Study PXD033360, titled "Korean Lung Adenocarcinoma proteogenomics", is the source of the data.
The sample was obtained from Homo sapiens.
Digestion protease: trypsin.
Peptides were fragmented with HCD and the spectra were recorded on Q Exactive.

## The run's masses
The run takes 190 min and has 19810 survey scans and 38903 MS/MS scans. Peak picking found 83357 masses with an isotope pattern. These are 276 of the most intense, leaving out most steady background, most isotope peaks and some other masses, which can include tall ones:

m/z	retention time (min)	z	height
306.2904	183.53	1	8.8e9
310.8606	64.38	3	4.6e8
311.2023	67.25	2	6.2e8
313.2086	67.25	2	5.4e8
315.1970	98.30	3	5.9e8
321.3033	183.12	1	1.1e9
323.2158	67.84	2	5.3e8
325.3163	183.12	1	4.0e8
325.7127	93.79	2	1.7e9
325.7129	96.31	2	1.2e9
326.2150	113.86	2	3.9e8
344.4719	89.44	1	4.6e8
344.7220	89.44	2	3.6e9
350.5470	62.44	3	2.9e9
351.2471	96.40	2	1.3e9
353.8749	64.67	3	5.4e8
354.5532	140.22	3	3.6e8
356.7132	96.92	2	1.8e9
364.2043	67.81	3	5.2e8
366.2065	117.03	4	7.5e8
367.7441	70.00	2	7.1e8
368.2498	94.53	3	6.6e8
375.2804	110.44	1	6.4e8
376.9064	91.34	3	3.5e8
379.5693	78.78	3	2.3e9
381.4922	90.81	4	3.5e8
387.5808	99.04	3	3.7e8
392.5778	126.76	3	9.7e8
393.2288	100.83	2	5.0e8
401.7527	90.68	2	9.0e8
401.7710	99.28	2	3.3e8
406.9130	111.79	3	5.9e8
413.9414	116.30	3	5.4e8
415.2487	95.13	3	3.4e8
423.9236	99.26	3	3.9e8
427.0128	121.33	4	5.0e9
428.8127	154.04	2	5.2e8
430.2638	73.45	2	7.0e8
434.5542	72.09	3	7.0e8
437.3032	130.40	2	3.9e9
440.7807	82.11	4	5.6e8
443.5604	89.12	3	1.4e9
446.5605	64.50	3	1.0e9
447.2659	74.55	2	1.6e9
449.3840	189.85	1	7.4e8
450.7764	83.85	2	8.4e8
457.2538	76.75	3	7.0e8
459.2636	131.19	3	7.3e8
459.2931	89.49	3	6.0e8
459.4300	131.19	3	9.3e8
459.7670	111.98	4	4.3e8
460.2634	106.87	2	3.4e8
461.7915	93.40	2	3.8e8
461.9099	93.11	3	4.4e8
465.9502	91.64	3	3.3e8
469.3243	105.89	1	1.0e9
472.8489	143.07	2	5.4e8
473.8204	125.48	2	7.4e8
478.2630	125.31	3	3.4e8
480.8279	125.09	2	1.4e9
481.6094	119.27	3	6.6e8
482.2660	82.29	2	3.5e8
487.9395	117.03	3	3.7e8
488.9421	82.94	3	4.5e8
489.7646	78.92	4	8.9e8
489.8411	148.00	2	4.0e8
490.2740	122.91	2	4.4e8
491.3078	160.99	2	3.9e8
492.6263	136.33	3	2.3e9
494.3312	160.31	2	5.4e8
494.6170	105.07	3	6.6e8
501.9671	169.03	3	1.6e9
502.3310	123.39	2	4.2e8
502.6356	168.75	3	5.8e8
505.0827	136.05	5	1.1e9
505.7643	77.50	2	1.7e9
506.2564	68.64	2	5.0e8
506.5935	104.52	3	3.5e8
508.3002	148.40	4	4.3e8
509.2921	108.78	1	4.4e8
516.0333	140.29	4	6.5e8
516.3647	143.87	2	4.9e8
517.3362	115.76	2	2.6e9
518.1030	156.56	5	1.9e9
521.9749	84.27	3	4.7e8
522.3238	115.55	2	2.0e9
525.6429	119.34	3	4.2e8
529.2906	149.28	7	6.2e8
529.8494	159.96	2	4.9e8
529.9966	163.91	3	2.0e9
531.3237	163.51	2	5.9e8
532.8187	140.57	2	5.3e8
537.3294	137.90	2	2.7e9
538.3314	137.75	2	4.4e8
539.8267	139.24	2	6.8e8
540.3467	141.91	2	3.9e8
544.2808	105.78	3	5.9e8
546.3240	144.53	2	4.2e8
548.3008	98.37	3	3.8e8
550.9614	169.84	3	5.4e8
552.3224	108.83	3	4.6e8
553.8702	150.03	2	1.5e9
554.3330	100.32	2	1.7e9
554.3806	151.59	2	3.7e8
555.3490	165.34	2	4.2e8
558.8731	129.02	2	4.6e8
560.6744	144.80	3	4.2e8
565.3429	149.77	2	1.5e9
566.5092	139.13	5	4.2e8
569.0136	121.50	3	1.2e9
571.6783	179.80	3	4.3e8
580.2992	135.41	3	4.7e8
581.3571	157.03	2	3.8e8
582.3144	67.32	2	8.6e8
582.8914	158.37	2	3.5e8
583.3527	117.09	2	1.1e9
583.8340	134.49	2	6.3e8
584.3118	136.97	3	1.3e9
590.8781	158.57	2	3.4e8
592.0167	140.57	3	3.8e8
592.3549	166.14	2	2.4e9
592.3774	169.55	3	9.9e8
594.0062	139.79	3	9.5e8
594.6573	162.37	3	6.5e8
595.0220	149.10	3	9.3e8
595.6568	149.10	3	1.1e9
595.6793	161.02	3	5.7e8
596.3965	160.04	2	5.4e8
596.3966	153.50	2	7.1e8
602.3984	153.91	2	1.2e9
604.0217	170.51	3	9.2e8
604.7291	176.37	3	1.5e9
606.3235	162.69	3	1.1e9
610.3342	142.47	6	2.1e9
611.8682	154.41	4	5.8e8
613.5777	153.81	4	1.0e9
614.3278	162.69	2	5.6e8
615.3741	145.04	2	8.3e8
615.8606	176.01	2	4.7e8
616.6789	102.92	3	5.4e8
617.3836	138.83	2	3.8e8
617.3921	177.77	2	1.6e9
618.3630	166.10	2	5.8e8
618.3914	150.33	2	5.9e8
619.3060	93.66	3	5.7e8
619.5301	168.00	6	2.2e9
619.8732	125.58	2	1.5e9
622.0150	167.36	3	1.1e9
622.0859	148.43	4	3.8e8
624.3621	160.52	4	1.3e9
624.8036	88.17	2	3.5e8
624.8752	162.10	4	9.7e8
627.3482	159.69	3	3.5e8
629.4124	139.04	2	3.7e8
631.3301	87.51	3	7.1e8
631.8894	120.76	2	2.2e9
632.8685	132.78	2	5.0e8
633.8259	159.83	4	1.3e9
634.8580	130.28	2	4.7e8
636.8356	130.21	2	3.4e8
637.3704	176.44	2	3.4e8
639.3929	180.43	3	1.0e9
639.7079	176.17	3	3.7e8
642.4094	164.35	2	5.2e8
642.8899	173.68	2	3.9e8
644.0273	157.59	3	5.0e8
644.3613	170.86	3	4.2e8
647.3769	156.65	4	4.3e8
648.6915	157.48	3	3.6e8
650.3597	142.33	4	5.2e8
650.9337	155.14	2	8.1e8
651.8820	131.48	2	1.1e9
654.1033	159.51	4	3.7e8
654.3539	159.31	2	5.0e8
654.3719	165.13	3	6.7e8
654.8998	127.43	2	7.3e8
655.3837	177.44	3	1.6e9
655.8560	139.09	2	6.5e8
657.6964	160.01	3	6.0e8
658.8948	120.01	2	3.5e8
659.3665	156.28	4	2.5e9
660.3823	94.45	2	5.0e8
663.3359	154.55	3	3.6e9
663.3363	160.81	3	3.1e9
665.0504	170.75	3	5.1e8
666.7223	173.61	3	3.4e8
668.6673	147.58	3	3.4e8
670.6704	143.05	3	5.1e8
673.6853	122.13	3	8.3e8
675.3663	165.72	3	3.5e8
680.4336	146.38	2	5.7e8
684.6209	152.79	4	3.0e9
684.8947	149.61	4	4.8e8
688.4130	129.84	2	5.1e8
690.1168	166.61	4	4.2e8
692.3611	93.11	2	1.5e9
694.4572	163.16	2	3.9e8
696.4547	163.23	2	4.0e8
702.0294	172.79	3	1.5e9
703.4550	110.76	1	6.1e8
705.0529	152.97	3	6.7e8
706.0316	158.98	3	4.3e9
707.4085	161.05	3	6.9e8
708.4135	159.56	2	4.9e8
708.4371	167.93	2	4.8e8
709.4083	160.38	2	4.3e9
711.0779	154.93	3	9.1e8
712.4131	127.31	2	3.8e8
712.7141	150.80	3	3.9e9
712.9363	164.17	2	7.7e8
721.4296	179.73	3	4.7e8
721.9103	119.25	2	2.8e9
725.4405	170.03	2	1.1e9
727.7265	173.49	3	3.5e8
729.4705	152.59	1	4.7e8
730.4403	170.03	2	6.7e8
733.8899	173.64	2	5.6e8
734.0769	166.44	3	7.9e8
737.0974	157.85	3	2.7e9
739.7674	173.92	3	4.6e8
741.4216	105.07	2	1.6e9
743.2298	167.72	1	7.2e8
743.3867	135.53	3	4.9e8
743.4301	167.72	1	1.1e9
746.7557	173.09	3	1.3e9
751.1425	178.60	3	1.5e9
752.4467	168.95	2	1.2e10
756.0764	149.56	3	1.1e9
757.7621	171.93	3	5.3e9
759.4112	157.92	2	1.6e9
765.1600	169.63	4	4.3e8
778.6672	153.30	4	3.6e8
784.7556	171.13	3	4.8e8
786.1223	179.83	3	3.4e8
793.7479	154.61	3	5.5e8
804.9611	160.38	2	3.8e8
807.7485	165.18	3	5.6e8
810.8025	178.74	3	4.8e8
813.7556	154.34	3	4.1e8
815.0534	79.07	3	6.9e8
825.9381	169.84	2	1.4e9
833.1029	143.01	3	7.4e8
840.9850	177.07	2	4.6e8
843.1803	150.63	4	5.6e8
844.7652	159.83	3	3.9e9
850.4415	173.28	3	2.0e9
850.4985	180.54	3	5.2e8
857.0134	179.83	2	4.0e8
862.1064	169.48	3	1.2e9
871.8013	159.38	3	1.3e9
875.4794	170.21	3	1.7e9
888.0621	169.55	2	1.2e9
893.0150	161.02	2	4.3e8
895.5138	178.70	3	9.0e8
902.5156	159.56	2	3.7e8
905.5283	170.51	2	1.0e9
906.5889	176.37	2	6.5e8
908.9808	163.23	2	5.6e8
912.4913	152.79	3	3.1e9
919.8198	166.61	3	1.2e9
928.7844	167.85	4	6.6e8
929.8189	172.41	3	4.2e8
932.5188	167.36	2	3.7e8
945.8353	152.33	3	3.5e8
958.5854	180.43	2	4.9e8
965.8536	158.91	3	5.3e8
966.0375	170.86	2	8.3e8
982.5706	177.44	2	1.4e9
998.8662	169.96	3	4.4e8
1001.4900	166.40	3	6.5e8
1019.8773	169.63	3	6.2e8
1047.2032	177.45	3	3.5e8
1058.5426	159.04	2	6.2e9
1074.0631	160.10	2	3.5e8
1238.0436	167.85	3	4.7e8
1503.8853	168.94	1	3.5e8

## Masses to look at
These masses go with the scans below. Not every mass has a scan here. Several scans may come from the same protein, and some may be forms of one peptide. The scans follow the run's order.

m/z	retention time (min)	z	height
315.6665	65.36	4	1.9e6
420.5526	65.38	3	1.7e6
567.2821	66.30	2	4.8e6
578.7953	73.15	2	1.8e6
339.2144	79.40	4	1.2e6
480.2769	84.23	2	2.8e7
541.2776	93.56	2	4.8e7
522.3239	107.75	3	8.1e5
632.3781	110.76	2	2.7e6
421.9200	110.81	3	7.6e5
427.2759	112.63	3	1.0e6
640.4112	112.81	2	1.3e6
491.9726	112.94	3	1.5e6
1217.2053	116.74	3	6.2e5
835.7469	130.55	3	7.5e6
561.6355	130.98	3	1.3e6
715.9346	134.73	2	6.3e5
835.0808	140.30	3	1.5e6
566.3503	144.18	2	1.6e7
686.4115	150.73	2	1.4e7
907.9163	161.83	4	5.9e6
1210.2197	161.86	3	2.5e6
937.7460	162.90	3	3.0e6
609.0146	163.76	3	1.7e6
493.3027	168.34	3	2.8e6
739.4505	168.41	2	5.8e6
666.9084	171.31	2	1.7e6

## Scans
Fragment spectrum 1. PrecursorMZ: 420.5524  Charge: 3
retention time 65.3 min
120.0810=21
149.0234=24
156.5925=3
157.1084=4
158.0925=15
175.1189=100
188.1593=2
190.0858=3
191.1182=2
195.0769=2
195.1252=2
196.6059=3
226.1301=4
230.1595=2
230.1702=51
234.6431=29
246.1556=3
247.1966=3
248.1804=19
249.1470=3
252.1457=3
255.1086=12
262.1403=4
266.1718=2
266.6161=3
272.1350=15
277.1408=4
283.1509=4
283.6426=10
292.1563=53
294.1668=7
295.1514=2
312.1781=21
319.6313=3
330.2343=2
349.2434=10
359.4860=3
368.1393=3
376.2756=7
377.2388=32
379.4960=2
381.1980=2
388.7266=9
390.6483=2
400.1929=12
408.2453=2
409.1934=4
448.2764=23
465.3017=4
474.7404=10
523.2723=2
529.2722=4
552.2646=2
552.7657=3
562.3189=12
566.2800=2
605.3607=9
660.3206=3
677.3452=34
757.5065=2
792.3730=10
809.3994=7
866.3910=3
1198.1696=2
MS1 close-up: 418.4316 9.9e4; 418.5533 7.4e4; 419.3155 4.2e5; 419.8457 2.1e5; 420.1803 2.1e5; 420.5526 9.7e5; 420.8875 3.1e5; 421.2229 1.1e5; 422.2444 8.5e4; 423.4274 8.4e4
Plausible peptides:
- (tmt)-FANDDRHR | confident
Fragment ions: imm F 120.0810 | y2++ 156.5925 | y1-H2O 157.1084 | y1-NH3 158.0925 | y1 175.1189 | y3-NH3++ 226.1301 | cleaved tag 230.1702 | y3++ 234.6431 | internal DR 272.1350 | y4-H2O++ 283.1509 | y4-NH3++ 283.6426 | y4++ 292.1563 | y2-H2O 294.1668 | y2-NH3 295.1514 | y2 312.1781 | a1 349.2434 | b1 377.2388 | internal DRH 409.1934 | b2 448.2764 | b6++ 474.7404 | b3 562.3189 | y4-NH3 566.2800 | b4-NH3 660.3206 | b4 677.3452 | b5 792.3730 | y7-NH3 866.3910

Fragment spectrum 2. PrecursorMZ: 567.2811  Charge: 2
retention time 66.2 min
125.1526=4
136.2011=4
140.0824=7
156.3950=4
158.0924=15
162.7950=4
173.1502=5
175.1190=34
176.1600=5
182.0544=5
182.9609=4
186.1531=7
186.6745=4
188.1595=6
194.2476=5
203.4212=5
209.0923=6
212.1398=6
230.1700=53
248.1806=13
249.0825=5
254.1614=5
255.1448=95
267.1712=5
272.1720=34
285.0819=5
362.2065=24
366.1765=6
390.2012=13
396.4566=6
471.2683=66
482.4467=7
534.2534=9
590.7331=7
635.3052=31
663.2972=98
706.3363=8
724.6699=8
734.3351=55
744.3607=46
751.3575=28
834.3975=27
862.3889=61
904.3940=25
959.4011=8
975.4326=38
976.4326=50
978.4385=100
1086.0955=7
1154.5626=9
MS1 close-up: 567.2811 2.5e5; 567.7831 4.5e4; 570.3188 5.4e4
Plausible peptides:
- (tmt)-C(cam)GSEAQPR | confident
Fragment ions: y1-NH3 158.0924 | y1 175.1190 | cleaved tag 230.1700 | y2-H2O 254.1614 | y2-NH3 255.1448 | y2 272.1720 | a1 362.2065 | b1 390.2012 | y4 471.2683 | b3 534.2534 | a4 635.3052 | b4 663.2972 | a5 706.3363 | b5 734.3351 | y7 744.3607 | a6 834.3975 | b6 862.3889

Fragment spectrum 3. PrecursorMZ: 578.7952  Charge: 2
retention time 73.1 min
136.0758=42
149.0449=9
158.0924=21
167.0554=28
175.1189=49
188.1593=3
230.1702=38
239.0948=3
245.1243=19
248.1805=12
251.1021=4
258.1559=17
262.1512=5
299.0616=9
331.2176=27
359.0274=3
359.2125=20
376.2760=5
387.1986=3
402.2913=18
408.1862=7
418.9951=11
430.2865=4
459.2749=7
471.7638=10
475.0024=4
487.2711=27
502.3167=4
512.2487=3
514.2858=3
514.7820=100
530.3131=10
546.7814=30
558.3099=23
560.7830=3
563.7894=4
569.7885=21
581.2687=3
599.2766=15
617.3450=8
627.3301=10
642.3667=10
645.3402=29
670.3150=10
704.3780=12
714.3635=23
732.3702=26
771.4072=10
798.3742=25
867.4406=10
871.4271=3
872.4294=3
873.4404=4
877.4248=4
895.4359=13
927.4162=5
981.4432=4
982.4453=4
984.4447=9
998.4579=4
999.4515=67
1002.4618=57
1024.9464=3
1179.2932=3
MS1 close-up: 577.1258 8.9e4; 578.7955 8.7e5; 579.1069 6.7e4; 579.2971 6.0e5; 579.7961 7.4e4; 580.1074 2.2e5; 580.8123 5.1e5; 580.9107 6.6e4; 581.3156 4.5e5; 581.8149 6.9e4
Plausible peptides:
- (tmt)-EQASSYSR | confident
Fragment ions: imm Y 136.0758 | y1-NH3 158.0924 | y1 175.1189 | cleaved tag 230.1702 | y2-NH3 245.1243 | internal SY 251.1021 | y2 262.1512 | a1 331.2176 | b1 359.2125 | y3-NH3 408.1862 | a2 459.2749 | b2 487.2711 | y4 512.2487 | a3 530.3131 | b3 558.3099 | precursor-H2O++ 569.7885 | y5-H2O 581.2687 | y5 599.2766 | a4 617.3450 | b4-H2O 627.3301 | b4 645.3402 | y6 670.3150 | a5 704.3780 | b5-H2O 714.3635 | b5 732.3702 | y7 798.3742 | a6 867.4406 | b6-H2O 877.4248 | b6 895.4359

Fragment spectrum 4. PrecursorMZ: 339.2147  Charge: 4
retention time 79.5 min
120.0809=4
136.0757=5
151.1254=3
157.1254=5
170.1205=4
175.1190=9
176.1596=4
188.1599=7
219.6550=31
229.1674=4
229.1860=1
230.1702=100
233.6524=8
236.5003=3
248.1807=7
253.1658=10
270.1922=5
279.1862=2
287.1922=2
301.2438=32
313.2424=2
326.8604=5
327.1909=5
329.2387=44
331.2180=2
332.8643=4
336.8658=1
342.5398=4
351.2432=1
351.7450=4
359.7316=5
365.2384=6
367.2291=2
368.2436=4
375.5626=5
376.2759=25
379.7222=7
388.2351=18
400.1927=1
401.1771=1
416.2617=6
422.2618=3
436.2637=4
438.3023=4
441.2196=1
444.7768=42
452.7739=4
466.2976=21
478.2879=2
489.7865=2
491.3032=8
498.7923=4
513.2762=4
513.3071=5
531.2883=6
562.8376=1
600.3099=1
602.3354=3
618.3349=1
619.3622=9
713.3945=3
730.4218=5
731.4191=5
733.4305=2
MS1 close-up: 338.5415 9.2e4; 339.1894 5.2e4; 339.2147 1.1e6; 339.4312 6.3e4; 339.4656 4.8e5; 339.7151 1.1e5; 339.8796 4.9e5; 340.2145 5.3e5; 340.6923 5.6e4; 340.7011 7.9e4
Plausible peptides:
- (tmt)-VHLRQDK(tmt) | confident
Fragment ions: cleaved tag 230.1702 | b2++ 233.6524 | internal LR 270.1922 | a1 301.2438 | b6+++ 326.8604 | b1 329.2387 | y6+++ 342.5398 | b4-NH3++ 359.7316 | b4++ 368.2436 | y1 376.2759 | y4-NH3++ 379.7222 | y4++ 388.2351 | internal RQD 400.1927 | y5-NH3++ 436.2637 | a2 438.3023 | y5++ 444.7768 | b2 466.2976 | b6++ 489.7865 | y2 491.3032 | internal LRQD 513.2762 | y6++ 513.3071 | y3-NH3 602.3354 | y3 619.3622

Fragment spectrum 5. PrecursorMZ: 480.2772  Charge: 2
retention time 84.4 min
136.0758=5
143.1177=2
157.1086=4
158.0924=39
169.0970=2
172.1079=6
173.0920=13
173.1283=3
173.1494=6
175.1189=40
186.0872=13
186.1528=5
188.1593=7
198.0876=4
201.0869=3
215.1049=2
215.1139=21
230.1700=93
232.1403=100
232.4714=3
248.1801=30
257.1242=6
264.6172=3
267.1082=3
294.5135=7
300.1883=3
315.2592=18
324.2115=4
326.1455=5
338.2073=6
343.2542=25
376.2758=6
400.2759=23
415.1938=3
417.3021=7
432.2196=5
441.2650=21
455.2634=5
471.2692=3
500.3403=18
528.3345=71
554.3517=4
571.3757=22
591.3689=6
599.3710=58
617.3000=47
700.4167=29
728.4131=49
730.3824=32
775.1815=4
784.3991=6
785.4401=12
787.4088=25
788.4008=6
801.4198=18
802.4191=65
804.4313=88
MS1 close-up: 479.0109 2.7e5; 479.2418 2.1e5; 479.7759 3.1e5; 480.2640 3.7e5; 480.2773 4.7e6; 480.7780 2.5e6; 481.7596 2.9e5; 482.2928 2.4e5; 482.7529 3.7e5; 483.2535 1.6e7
Plausible peptides:
- (tmt)-LGQAEGR | confident
Fragment ions: y1-H2O 157.1086 | y1-NH3 158.0924 | internal AE-CO 173.0920 | y1 175.1189 | internal GQ 186.0872 | internal AE 201.0869 | y2-NH3 215.1139 | cleaved tag 230.1700 | y2 232.1403 | internal GQA 257.1242 | a1 315.2592 | b1 343.2542 | b2 400.2759 | y4-NH3 415.1938 | y4 432.2196 | precursor-H2O++ 471.2692 | a3 500.3403 | b3 528.3345 | a4 571.3757 | b4 599.3710 | y6 617.3000 | a5 700.4167 | b5 728.4131 | b6 785.4401

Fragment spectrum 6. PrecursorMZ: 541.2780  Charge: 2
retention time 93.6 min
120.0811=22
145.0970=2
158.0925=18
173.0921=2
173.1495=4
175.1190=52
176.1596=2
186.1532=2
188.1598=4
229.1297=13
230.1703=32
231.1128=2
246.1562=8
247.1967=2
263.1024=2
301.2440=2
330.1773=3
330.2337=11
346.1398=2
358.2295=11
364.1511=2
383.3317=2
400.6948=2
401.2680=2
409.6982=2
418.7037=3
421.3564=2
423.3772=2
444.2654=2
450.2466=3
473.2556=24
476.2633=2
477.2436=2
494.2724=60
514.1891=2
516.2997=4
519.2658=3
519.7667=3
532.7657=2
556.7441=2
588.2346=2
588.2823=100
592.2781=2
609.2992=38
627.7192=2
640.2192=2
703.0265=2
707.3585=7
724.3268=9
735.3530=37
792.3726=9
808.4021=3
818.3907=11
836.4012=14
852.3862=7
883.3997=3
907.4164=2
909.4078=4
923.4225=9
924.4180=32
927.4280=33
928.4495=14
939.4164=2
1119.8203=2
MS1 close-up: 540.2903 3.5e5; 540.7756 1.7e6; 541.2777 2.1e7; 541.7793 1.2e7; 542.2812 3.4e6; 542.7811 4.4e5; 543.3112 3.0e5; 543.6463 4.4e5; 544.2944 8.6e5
Plausible peptides:
- (tmt)-QDDFTAR | confident
Fragment ions: imm F 120.0811 | internal TA-CO 145.0970 | y1-NH3 158.0925 | internal TA 173.0921 | y1 175.1190 | y2-NH3 229.1297 | cleaved tag 230.1703 | y2 246.1562 | internal DF 263.1024 | y3-NH3 330.1773 | a1 330.2337 | internal DFT-H2O 346.1398 | b1 358.2295 | internal DFT 364.1511 | b2 473.2556 | y4-H2O 476.2633 | y4-NH3 477.2436 | y4 494.2724 | precursor-NH3++ 532.7657 | b3 588.2823 | y5-NH3 592.2781 | y5 609.2992 | a4 707.3585 | y6 724.3268 | b4 735.3530 | a5 808.4021 | b5-H2O 818.3907 | b5 836.4012

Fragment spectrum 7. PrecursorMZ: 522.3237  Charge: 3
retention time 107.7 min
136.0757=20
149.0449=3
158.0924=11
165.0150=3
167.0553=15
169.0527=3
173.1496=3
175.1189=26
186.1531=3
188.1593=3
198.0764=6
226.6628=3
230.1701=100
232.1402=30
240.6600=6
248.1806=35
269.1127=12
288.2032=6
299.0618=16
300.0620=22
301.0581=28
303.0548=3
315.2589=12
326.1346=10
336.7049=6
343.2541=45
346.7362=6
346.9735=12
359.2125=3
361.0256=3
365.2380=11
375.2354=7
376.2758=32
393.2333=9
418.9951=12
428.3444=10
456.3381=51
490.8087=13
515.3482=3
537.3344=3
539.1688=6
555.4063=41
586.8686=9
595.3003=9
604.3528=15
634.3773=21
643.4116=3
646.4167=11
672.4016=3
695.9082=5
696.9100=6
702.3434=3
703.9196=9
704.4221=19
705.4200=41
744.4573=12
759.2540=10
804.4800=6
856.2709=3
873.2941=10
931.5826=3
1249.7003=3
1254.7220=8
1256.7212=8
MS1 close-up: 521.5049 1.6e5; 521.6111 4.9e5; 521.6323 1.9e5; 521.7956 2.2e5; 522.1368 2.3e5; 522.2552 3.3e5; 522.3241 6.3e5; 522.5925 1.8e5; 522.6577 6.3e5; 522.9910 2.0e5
Plausible peptides:
- (tmt)-YQLAVTQRK(tmt) | confident
Fragment ions: imm Y 136.0757 | cleaved tag 230.1701 | a1 365.2380 | y1 376.2758 | b1 393.2333 | y2-NH3 515.3482 | y8++ 586.8686 | b3 634.3773 | y3-NH3 643.4116 | b4 705.4200 | y4-NH3 744.4573 | b5 804.4800 | y6 931.5826

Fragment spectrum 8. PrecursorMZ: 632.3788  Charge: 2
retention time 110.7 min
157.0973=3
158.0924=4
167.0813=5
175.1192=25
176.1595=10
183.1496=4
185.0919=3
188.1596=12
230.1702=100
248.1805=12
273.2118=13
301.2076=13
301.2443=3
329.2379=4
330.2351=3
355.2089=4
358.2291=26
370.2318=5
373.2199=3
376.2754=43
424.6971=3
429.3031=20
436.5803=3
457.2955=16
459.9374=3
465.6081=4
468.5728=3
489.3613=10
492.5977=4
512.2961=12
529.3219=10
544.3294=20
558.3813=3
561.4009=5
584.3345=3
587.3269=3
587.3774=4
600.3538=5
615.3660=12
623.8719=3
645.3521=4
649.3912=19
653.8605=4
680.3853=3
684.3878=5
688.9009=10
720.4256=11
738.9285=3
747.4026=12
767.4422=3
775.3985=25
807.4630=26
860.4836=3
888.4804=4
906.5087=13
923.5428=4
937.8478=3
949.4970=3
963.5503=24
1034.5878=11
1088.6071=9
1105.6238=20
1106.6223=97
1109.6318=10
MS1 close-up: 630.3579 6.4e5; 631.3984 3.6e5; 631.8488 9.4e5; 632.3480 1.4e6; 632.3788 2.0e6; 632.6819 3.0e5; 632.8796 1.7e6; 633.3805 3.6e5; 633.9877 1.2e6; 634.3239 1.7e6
Plausible peptides:
- (tmt)-AGVSAC(cam)IK(tmt) | confident
Fragment ions: cleaved tag 230.1702 | a1 273.2118 | b1 301.2076 | a2 330.2351 | b2 358.2291 | y1 376.2754 | a3 429.3031 | b3 457.2955 | y2 489.3613 | b4 544.3294 | b5 615.3660 | precursor-NH3++ 623.8719 | y3 649.3912 | y4 720.4256 | a6 747.4026 | b6 775.3985 | y5 807.4630 | a7 860.4836 | b7 888.4804 | y7 963.5503

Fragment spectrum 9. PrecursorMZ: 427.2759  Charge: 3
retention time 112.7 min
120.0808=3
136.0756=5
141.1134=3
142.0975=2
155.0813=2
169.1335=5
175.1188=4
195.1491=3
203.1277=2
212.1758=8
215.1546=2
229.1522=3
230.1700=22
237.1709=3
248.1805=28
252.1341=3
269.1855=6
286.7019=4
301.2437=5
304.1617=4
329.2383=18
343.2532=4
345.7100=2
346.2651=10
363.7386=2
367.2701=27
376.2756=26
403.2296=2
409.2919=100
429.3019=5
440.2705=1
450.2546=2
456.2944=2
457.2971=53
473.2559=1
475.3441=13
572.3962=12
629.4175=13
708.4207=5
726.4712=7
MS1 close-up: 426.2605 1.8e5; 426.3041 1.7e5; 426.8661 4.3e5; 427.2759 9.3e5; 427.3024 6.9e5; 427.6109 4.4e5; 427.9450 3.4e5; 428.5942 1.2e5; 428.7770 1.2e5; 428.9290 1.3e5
Plausible peptides:
- (tmt)-VQPPGPVK(tmt) | confident
Fragment ions: cleaved tag 230.1700 | internal PPG 252.1341 | y3++ 286.7019 | a1 301.2437 | b1 329.2383 | y5++ 363.7386 | y1 376.2756 | a2 429.3019 | b2-NH3 440.2705 | b2 457.2971 | y2 475.3441 | y3 572.3962 | y4 629.4175 | b5 708.4207 | y5 726.4712

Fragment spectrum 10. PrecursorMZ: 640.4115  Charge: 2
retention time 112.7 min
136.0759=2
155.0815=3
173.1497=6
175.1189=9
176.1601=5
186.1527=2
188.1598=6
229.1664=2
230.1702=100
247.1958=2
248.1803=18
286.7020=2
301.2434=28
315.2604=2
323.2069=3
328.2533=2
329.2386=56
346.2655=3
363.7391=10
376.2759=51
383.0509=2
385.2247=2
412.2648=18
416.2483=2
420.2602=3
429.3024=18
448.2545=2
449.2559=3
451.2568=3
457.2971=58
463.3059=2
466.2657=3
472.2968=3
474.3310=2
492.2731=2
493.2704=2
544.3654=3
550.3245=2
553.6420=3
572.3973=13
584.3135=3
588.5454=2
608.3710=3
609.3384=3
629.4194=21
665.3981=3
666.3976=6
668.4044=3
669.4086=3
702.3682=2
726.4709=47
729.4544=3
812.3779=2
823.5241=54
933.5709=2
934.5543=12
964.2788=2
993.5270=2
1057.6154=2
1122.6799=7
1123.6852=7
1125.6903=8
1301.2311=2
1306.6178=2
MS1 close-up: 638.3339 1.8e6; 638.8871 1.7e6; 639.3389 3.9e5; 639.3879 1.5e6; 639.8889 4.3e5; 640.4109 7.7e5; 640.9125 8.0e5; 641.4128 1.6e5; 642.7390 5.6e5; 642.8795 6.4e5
The same neutral mass as scan 9, in a different charge state and at about the same time. Shared peaks include scan 9's b1, b2, y1, y3, y4, y5 and y5++.
Plausible peptides:
- (tmt)-VQPPGPVK(tmt) | confident
Fragment ions: internal PG 155.0815 | cleaved tag 230.1702 | a1 301.2434 | b1 329.2386 | y5++ 363.7391 | y1 376.2759 | y6++ 412.2648 | a2 429.3024 | internal PPGPV 448.2545 | b2 457.2971 | y3 572.3973 | y4 629.4194 | y5 726.4709 | y6 823.5241 | y7-NH3 934.5543

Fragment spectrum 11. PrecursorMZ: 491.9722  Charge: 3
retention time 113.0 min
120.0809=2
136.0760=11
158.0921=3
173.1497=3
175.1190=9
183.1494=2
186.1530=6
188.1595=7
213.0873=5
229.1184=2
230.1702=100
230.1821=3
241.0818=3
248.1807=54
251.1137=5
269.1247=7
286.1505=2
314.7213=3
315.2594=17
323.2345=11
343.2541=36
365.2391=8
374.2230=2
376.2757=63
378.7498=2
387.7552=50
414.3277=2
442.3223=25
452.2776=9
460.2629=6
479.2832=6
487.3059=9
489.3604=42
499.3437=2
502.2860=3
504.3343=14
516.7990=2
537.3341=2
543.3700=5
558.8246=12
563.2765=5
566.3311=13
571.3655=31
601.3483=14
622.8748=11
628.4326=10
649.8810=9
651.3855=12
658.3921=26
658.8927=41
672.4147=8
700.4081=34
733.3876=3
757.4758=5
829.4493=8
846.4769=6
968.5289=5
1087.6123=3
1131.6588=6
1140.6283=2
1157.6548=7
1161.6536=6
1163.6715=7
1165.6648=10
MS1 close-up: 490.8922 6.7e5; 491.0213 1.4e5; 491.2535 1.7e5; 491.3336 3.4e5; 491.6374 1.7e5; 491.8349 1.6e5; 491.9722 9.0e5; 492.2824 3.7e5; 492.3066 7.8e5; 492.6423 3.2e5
Plausible peptides:
- (tmt)-IVEEERLK(tmt) | confident
Fragment ions: internal VE 229.1184 | cleaved tag 230.1702 | internal ER 286.1505 | y3-NH3++ 314.7213 | a1 315.2594 | y3++ 323.2345 | b1 343.2541 | y1 376.2757 | y4-H2O++ 378.7498 | y4++ 387.7552 | a2 414.3277 | b2 442.3223 | y5++ 452.2776 | y2 489.3604 | y6++ 516.7990 | a3 543.3700 | y7++ 566.3311 | b3 571.3655 | y3-NH3 628.4326 | a4 672.4147 | b4 700.4081 | y4-NH3 757.4758 | b5 829.4493 | b6-NH3 968.5289 | y7 1131.6588

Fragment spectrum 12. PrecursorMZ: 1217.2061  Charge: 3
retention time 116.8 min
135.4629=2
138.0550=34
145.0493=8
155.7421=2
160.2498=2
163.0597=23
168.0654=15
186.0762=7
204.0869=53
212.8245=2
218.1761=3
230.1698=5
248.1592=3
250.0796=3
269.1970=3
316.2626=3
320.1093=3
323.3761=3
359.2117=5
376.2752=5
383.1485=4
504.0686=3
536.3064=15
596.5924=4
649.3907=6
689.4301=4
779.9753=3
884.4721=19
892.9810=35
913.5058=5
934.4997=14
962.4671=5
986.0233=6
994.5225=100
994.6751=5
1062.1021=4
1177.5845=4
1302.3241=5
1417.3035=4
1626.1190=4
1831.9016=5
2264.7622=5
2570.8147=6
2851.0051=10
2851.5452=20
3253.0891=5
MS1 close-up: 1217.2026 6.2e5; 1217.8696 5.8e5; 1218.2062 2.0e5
Plausible peptides: no confident match

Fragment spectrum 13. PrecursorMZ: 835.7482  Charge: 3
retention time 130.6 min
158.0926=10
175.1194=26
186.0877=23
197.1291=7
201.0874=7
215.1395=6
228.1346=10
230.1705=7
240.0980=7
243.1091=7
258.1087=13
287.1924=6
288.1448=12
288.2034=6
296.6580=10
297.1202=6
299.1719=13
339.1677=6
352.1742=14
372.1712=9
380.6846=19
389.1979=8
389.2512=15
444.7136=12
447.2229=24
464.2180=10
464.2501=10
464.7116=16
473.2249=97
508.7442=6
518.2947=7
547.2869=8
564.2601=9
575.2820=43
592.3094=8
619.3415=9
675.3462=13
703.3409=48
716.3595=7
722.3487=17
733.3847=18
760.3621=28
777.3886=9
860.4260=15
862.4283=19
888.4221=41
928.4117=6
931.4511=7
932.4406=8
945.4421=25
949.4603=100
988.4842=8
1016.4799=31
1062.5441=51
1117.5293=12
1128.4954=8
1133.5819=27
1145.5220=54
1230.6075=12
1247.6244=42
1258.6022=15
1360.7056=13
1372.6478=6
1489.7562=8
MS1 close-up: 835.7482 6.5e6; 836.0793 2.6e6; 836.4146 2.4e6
Plausible peptides:
- (tmt)-GC(cam)QQGQGAEINAISENTETLR | confident
Fragment ions: y1-NH3 158.0926 | y1 175.1194 | internal QG 186.0877 | internal TL-H2O 197.1291 | internal AE 201.0874 | internal TL 215.1395 | internal IN 228.1346 | cleaved tag 230.1705 | internal GAE-H2O 240.0980 | internal GQG 243.1091 | internal GAE 258.1087 | b1 287.1924 | y2 288.2034 | internal INA 299.1719 | y3 389.2512 | b2 447.2229 | y4 518.2947 | a3 547.2869 | b3 575.2820 | y5 619.3415 | a4 675.3462 | b4 703.3409 | y6-NH3 716.3595 | y6 733.3847 | b5 760.3621 | a6 860.4260 | y7 862.4283 | b6 888.4221 | b7-NH3 928.4117 | y8-H2O 931.4511 | y8-NH3 932.4406 | b7 945.4421 | y8 949.4603 | a8 988.4842 | b8 1016.4799 | y9 1062.5441 | a9 1117.5293 | b9-NH3 1128.4954 | y10 1133.5819 | b9 1145.5220 | y11-NH3 1230.6075 | y11 1247.6244 | b10 1258.6022 | y12 1360.7056 | b11 1372.6478 | y13 1489.7562

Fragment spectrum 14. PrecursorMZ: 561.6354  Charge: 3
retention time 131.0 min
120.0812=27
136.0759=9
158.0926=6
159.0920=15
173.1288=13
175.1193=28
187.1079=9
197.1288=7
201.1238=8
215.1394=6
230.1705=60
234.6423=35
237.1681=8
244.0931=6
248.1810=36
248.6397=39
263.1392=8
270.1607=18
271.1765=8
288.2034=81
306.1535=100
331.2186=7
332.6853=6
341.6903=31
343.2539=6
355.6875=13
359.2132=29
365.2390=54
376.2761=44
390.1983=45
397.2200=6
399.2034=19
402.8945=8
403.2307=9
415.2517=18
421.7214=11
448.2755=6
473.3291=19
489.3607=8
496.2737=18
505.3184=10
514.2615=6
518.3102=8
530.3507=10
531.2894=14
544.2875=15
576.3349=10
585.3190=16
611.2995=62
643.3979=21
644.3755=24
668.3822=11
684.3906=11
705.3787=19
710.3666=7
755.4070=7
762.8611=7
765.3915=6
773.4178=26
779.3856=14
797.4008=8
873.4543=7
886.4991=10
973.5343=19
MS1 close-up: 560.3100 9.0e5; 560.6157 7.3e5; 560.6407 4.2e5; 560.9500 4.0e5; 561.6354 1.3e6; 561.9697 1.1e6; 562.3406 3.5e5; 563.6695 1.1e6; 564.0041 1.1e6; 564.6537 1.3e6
Plausible peptides:
- (tmt)-EHDVSLEIQDLR | confident
Fragment ions: y1-NH3 158.0926 | internal SL-CO 173.1288 | y1 175.1193 | internal VS 187.1079 | internal SL 201.1238 | cleaved tag 230.1705 | internal QD 244.0931 | b2++ 248.6397 | y2-NH3 271.1765 | y2 288.2034 | b3++ 306.1535 | a1 331.2186 | b4++ 355.6875 | b1 359.2132 | b5-H2O++ 390.1983 | b5++ 399.2034 | y3 403.2307 | b2 496.2737 | y4-NH3 514.2615 | y4 531.2894 | b3 611.2995 | y5 644.3755 | b4 710.3666 | y6-H2O 755.4070 | y6 773.4178 | b5-H2O 779.3856 | b5 797.4008 | y7 886.4991 | y8 973.5343

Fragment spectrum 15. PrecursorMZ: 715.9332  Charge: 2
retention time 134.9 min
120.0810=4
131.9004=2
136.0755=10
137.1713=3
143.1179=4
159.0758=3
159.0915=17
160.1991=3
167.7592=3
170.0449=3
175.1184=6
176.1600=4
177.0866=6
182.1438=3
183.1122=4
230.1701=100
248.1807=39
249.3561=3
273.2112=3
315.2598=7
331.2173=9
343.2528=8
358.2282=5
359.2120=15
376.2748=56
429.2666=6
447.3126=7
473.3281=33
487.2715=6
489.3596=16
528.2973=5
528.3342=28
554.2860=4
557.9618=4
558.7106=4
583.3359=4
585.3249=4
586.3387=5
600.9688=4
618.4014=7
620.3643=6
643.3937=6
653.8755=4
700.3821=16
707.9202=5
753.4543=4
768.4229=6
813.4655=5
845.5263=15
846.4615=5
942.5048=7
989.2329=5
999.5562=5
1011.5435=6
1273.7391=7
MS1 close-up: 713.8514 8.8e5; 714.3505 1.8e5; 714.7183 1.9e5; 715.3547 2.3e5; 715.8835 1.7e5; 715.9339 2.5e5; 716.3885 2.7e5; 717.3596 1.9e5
Plausible peptides:
- (tmt)-EQVNIELK(tmt) | confident
Fragment ions: cleaved tag 230.1701 | a1 331.2173 | b1 359.2120 | y1 376.2748 | b2 487.2715 | y2 489.3596 | b3 586.3387 | y3 618.4014 | b4 700.3821 | b5 813.4655 | y5 845.5263 | b6 942.5048

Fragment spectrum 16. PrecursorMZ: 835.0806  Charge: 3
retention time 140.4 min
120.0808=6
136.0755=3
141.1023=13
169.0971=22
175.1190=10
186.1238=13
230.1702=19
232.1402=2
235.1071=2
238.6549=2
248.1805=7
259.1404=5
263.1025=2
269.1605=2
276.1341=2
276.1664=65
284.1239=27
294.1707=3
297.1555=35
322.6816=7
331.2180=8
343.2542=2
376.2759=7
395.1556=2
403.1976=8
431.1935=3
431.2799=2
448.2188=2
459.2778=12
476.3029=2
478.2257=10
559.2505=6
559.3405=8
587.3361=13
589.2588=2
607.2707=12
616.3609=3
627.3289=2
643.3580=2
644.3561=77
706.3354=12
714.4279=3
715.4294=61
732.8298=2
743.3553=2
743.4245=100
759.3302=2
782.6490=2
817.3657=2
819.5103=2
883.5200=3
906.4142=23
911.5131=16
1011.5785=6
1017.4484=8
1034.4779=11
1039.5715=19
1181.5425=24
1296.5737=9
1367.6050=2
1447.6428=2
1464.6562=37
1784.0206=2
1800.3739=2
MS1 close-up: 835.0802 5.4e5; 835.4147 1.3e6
Plausible peptides:
- (tmt)-TQQGVPAQPADFQAEVESDTR | confident
Fragment ions: imm F 120.0808 | internal PA-CO 141.1023 | internal PA 169.0971 | y1 175.1190 | cleaved tag 230.1702 | internal DF-CO 235.1071 | y2-NH3 259.1404 | internal DF 263.1025 | internal FQ 276.1341 | y2 276.1664 | internal PAD 284.1239 | internal PAQ 297.1555 | b1 331.2180 | internal PADF 431.1935 | a2 431.2799 | b2 459.2778 | y4 478.2257 | internal PADFQ 559.2505 | a3 559.3405 | b3 587.3361 | y5-H2O 589.2588 | y5 607.2707 | a4 616.3609 | b4-NH3 627.3289 | b4 644.3561 | y6 706.3354 | a5 715.4294 | y13++ 732.8298 | b5 743.4245 | y7-H2O 817.3657 | a7 883.5200 | y8 906.4142 | b7 911.5131 | a8 1011.5785 | y9-NH3 1017.4484 | y9 1034.4779 | b8 1039.5715 | y10 1181.5425 | y11 1296.5737 | y12 1367.6050 | y13-NH3 1447.6428 | y13 1464.6562

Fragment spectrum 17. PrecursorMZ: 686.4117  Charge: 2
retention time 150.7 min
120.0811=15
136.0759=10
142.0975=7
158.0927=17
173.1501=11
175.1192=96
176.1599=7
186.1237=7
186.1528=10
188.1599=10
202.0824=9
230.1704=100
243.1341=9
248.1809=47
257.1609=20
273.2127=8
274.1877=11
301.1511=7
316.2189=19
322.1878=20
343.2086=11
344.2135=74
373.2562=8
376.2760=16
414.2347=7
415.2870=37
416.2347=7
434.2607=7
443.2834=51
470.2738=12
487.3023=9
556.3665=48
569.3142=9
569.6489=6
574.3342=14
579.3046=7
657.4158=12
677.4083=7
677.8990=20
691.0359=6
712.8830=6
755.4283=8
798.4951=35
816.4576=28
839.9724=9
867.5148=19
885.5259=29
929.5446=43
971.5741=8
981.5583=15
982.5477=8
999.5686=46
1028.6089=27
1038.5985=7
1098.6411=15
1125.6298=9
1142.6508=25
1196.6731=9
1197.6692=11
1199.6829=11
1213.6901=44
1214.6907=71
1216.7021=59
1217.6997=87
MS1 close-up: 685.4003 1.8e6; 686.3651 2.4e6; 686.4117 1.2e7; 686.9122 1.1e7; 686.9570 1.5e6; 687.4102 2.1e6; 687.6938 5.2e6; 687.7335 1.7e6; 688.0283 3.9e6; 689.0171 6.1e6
Plausible peptides:
- (tmt)-NVLELSNVVR | confident
Fragment ions: y1-NH3 158.0927 | y1 175.1192 | internal SN 202.0824 | cleaved tag 230.1704 | internal LE 243.1341 | y2-NH3 257.1609 | y2 274.1877 | internal SNV 301.1511 | a1 316.2189 | b1 344.2135 | y3 373.2562 | internal LSNV 414.2347 | a2 415.2870 | b2 443.2834 | y4-NH3 470.2738 | y4 487.3023 | b3 556.3665 | y5 574.3342 | precursor-H2O++ 677.4083 | precursor-NH3++ 677.8990 | b5 798.4951 | y7 816.4576 | b6-H2O 867.5148 | b6 885.5259 | y8 929.5446 | a7 971.5741 | b7-H2O 981.5583 | b7-NH3 982.5477 | b7 999.5686 | y9 1028.6089 | b8 1098.6411

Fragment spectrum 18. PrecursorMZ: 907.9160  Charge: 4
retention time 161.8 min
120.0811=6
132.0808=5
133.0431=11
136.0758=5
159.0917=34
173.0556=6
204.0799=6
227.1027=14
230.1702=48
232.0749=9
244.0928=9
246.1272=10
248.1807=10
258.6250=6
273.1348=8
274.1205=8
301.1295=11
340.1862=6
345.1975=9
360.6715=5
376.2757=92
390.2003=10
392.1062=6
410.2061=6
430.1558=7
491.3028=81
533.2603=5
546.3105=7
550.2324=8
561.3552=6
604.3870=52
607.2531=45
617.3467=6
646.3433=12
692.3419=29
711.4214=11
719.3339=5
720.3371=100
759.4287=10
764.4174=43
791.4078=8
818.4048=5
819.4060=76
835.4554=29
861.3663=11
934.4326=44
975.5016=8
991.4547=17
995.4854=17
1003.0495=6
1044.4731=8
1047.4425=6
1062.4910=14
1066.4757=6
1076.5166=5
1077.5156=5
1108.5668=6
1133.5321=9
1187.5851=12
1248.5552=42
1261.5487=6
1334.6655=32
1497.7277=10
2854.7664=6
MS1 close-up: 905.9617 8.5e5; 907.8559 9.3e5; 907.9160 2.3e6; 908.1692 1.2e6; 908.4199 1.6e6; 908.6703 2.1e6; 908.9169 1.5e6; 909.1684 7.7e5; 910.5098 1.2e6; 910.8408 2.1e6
Plausible peptides:
- (tmt)-C(cam)C(cam)GLVN(deam)GAADWGNNFQHYPELC(cam)AC(cam)LDK(tmt) | confident
Fragment ions: imm F 120.0811 | imm C(cam) 133.0431 | imm Y 136.0758 | imm W 159.0917 | internal N(deam)G 173.0556 | internal C(cam)A-CO 204.0799 | internal PE 227.1027 | cleaved tag 230.1702 | internal C(cam)A 232.0749 | internal N(deam)GA 244.0928 | internal LC(cam)-CO 246.1272 | internal HY-CO 273.1348 | internal LC(cam) 274.1205 | internal HY 301.1295 | internal PEL 340.1862 | y1 376.2757 | b1 390.2003 | internal C(cam)AC(cam) 392.1062 | y2 491.3028 | b2 550.2324 | y3 604.3870 | b3 607.2531 | a4 692.3419 | b4 720.3371 | y4 764.4174 | a5 791.4078 | b5 819.4060 | y5 835.4554 | b6 934.4326 | b7 991.4547 | y6 995.4854 | b8-H2O 1044.4731 | b8 1062.4910 | b17++ 1066.4757 | y7 1108.5668 | b9 1133.5321 | b10 1248.5552 | y9 1334.6655 | y10 1497.7277

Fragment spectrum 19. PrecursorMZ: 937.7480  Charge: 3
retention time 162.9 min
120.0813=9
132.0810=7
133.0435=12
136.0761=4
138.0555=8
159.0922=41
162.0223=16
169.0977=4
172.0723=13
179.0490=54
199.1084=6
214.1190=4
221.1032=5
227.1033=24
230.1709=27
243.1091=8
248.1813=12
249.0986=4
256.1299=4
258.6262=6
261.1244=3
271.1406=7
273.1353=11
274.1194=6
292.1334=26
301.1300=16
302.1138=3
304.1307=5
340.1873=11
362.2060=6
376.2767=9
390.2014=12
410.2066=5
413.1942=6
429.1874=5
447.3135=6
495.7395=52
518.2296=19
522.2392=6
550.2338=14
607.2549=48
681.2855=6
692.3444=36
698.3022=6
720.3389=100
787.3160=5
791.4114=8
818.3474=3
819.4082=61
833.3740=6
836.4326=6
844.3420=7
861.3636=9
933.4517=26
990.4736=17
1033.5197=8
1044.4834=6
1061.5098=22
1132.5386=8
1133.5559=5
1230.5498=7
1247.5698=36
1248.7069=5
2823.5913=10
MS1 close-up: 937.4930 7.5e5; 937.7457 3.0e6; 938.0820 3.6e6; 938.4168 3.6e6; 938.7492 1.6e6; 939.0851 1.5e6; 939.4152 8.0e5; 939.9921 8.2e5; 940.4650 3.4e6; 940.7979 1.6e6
Compared with scan 18, this peptide measures about 817.41 Da lighter. Recurring here: scan 18's b1, b2, b3, b4 and b5.
Plausible peptides:
- (tmt)-C(cam)C(cam)GLVNGAADWGNNFQHYPELC(cam) | confident
Fragment ions: imm F 120.0813 | imm C(cam) 133.0435 | imm Y 136.0761 | imm W 159.0922 | internal NG 172.0723 | y1 179.0490 | internal PE-CO 199.1084 | internal VN 214.1190 | internal PE 227.1033 | cleaved tag 230.1709 | internal NGA 243.1091 | internal YP 261.1244 | internal VNG 271.1406 | internal HY-CO 273.1353 | internal DW-CO 274.1194 | y2 292.1334 | internal HY 301.1300 | internal DW 302.1138 | internal PEL 340.1873 | a1 362.2060 | b1 390.2014 | internal FQH 413.1942 | internal QHY 429.1874 | y4 518.2296 | a2 522.2392 | b2 550.2338 | b3 607.2549 | a4 692.3444 | b4 720.3389 | a5 791.4114 | y6 818.3474 | b5 819.4082 | b6 933.4517 | b7 990.4736 | a8 1033.5197 | b8-NH3 1044.4834 | b8 1061.5098 | b9 1132.5386 | b10-NH3 1230.5498 | b10 1247.5698

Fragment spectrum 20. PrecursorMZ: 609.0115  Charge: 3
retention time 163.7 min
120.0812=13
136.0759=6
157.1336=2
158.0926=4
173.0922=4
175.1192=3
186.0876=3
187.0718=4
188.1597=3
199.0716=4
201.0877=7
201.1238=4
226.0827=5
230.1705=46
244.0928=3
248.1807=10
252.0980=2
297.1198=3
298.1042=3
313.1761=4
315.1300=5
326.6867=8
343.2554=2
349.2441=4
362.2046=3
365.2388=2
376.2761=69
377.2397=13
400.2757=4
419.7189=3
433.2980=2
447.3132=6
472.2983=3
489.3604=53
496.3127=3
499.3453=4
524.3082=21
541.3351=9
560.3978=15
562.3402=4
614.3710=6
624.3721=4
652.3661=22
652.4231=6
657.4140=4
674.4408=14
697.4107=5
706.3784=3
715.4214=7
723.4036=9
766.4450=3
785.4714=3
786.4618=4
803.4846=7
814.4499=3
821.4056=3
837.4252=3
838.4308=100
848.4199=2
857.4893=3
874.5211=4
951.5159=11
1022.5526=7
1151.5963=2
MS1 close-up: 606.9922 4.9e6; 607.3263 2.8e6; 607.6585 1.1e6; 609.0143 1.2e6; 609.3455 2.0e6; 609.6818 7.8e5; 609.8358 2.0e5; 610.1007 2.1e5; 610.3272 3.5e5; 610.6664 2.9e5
Plausible peptides:
- (tmt)-FFQADIAENALK(tmt) | confident
Fragment ions: imm F 120.0812 | internal NA-CO 158.0926 | internal AE-CO 173.0922 | internal NA 186.0876 | internal AD 187.0718 | internal AE 201.0877 | internal EN-H2O 226.0827 | cleaved tag 230.1705 | internal EN 244.0928 | internal QAD 315.1300 | a1 349.2441 | y1 376.2761 | b1 377.2397 | y2 489.3604 | a2 496.3127 | b2 524.3082 | y3 560.3978 | a3 624.3721 | b3 652.3661 | y4-NH3 657.4140 | y4 674.4408 | b4-NH3 706.3784 | b4 723.4036 | y5-H2O 785.4714 | y5-NH3 786.4618 | y5 803.4846 | b5-NH3 821.4056 | b5 838.4308 | y6-NH3 857.4893 | y6 874.5211 | b6 951.5159 | b7 1022.5526 | b8 1151.5963

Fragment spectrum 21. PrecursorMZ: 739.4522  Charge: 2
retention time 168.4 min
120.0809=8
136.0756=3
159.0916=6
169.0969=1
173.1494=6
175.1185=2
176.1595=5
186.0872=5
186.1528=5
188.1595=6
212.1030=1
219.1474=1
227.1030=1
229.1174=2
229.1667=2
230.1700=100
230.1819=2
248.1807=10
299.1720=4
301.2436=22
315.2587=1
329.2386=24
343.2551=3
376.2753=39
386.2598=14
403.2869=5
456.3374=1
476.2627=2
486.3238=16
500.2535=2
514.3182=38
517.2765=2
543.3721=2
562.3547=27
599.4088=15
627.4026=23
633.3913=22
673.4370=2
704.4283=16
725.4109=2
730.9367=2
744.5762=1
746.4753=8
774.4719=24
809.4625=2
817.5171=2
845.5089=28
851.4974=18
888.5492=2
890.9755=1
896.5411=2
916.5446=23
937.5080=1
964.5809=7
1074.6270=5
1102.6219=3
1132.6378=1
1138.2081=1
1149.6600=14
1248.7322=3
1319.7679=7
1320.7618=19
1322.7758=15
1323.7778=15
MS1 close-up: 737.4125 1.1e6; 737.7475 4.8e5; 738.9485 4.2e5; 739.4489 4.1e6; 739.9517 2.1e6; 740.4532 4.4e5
Plausible peptides:
- (tmt)-VGQLFAAWK(tmt) | fairly confident
- (tmt)-VGQIFAAWK(tmt) | doubtful
The sequence fits with Ile and with Leu.
Fragment ions for the first candidate: imm F 120.0809 | imm W 159.0916 | internal GQ 186.0872 | cleaved tag 230.1700 | internal GQL 299.1720 | a1 301.2436 | b1 329.2386 | y1 376.2753 | b2 386.2598 | a3 486.3238 | b3 514.3182 | y2 562.3547 | a4 599.4088 | b4 627.4026 | y3 633.3913 | y4 704.4283 | precursor-NH3++ 730.9367 | a5 746.4753 | b5 774.4719 | a6 817.5171 | b6 845.5089 | y5 851.4974 | a7 888.5492 | b7 916.5446 | y6 964.5809 | a8 1074.6270 | b8 1102.6219 | y8-NH3 1132.6378 | y8 1149.6600

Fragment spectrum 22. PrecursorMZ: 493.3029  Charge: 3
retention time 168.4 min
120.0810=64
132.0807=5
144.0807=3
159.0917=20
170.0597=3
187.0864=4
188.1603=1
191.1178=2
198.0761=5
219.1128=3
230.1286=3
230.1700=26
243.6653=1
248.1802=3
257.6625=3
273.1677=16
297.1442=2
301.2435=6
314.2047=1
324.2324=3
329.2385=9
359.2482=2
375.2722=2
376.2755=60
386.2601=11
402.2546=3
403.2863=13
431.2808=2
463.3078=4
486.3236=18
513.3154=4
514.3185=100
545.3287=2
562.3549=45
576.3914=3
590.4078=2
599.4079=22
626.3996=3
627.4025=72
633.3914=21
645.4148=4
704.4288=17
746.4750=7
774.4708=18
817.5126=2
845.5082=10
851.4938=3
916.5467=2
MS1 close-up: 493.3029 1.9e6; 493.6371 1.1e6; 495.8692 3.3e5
The same neutral mass as scan 21, at another charge and at about the same time. Shared peaks include that scan's b5, b6, b7, y1, y2, y3, y4 and y5.
Plausible peptides:
- (tmt)-VGQLFAAWK(tmt) | fairly confident
- (tmt)-VGQIFAAWK(tmt) | doubtful
The sequence fits with Ile and with Leu.
Fragment ions for the first candidate: imm F 120.0810 | imm W 159.0917 | internal FA-CO 191.1178 | internal FA 219.1128 | cleaved tag 230.1700 | y2-NH3++ 273.1677 | a1 301.2435 | b1 329.2385 | y1-NH3 359.2482 | y1 376.2755 | b2 386.2601 | a3 486.3236 | b3 514.3185 | y2-NH3 545.3287 | y2 562.3549 | a4 599.4079 | b4 627.4025 | y3 633.3914 | y4 704.4288 | a5 746.4750 | b5 774.4708 | a6 817.5126 | b6 845.5082 | y5 851.4938 | b7 916.5467

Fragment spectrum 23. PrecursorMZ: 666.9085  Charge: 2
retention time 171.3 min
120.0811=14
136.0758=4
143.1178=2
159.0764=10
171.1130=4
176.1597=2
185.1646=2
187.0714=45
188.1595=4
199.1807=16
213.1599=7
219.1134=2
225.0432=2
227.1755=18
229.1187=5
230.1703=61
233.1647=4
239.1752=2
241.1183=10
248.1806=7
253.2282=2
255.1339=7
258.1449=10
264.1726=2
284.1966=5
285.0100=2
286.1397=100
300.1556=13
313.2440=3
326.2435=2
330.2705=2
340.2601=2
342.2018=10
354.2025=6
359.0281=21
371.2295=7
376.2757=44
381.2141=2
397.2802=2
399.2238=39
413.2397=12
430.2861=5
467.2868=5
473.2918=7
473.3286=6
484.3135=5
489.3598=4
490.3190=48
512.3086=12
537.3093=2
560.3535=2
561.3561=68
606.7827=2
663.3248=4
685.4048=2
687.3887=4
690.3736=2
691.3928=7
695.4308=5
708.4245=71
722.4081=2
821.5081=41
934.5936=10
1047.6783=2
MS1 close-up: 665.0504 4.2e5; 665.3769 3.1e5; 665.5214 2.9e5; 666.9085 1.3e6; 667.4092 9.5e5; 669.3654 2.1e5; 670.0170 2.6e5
Plausible peptides:
- DAVLLLFANK(tmt) | confident
Fragment ions: imm F 120.0811 | internal AV-CO 143.1178 | a2 159.0764 | internal AV 171.1130 | internal VL-CO 185.1646 | b2 187.0714 | internal LL-CO 199.1807 | internal VL 213.1599 | internal FA 219.1134 | internal LL 227.1755 | cleaved tag 230.1703 | a3 258.1449 | internal AVL 284.1966 | b3 286.1397 | internal VLL 326.2435 | internal LLL 340.2601 | a4 371.2295 | y1 376.2757 | b4-H2O 381.2141 | internal AVLL 397.2802 | b4 399.2238 | y2-NH3 473.2918 | a5 484.3135 | y2 490.3190 | b5 512.3086 | y3 561.3561 | y4-NH3 691.3928 | y4 708.4245 | y5 821.5081 | y6 934.5936 | y7 1047.6783

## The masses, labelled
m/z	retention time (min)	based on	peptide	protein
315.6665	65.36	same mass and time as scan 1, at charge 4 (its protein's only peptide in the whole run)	(tmt)-FANDDRHR	WDR13 (rests on one peptide)
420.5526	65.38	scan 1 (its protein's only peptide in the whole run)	(tmt)-FANDDRHR	WDR13 (rests on one peptide)
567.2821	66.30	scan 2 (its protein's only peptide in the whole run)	(tmt)-C(cam)GSEAQPR	MST1L (or a close relative) (rests on one peptide)
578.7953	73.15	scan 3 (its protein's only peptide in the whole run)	(tmt)-EQASSYSR	CCDC51 (rests on one peptide)
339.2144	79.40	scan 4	(tmt)-VHLRQDK(tmt)	HAPLN3
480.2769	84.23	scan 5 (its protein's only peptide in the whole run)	(tmt)-LGQAEGR	SFTPC (rests on one peptide)
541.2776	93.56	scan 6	(tmt)-QDDFTAR	GSS
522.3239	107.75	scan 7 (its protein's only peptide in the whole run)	(tmt)-YQLAVTQRK(tmt)	AOC3 (rests on one peptide)
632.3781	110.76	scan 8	(tmt)-AGVSAC(cam)IK(tmt)	TSPAN8
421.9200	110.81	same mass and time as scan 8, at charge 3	(tmt)-AGVSAC(cam)IK(tmt)	TSPAN8
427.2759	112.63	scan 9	(tmt)-VQPPGPVK(tmt)	NUDCD3
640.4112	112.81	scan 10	(tmt)-VQPPGPVK(tmt)	NUDCD3
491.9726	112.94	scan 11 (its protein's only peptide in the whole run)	(tmt)-IVEEERLK(tmt)	BAZ1A (rests on one peptide)
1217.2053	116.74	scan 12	unassigned	-
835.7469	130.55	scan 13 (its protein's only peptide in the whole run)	(tmt)-GC(cam)QQGQGAEINAISENTETLR	THBS2 (rests on one peptide)
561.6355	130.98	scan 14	(tmt)-EHDVSLEIQDLR	HAPLN3
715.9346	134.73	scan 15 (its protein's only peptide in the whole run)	(tmt)-EQVNIELK(tmt)	NCOA6 (rests on one peptide)
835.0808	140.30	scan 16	(tmt)-TQQGVPAQPADFQAEVESDTR	PTPRF
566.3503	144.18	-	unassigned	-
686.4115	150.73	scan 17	(tmt)-NVLELSNVVR	PTPRF
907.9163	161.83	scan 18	(tmt)-C(cam)C(cam)GLVN(deam)GAADWGNNFQHYPELC(cam)AC(cam)LDK(tmt)	TSPAN8
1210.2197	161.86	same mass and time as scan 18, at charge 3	(tmt)-C(cam)C(cam)GLVN(deam)GAADWGNNFQHYPELC(cam)AC(cam)LDK(tmt)	TSPAN8
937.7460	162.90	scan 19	(tmt)-C(cam)C(cam)GLVNGAADWGNNFQHYPELC(cam)	TSPAN8
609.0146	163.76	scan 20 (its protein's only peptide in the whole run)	(tmt)-FFQADIAENALK(tmt)	NDUFAF5 (rests on one peptide)
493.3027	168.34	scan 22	(tmt)-VGQLFAAWK(tmt)	HAPLN3 (or a close relative)
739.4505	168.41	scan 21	(tmt)-VGQLFAAWK(tmt)	HAPLN3 (or a close relative)
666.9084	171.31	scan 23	DAVLLLFANK(tmt)	ARF4

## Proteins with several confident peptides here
- Scans 4, 14, 21 and 22: 3 peptides of Hyaluronan and proteoglycan link protein 3 (HAPLN3, Q96S86). These scans cover residues 119-137 and 296-304 of its 360 residues. 1 of the peptides could also come from a close relative.
- Scans 8, 18 and 19: 3 peptides of Tetraspanin-8 (TSPAN8, P19075). These scans cover residues 2-9 and 151-177 of its 237 residues.
- Scans 16 and 17: 2 peptides of Receptor-type tyrosine-protein phosphatase F (PTPRF, P10586). These scans cover residues 283-292 and 507-527 of its 1907 residues.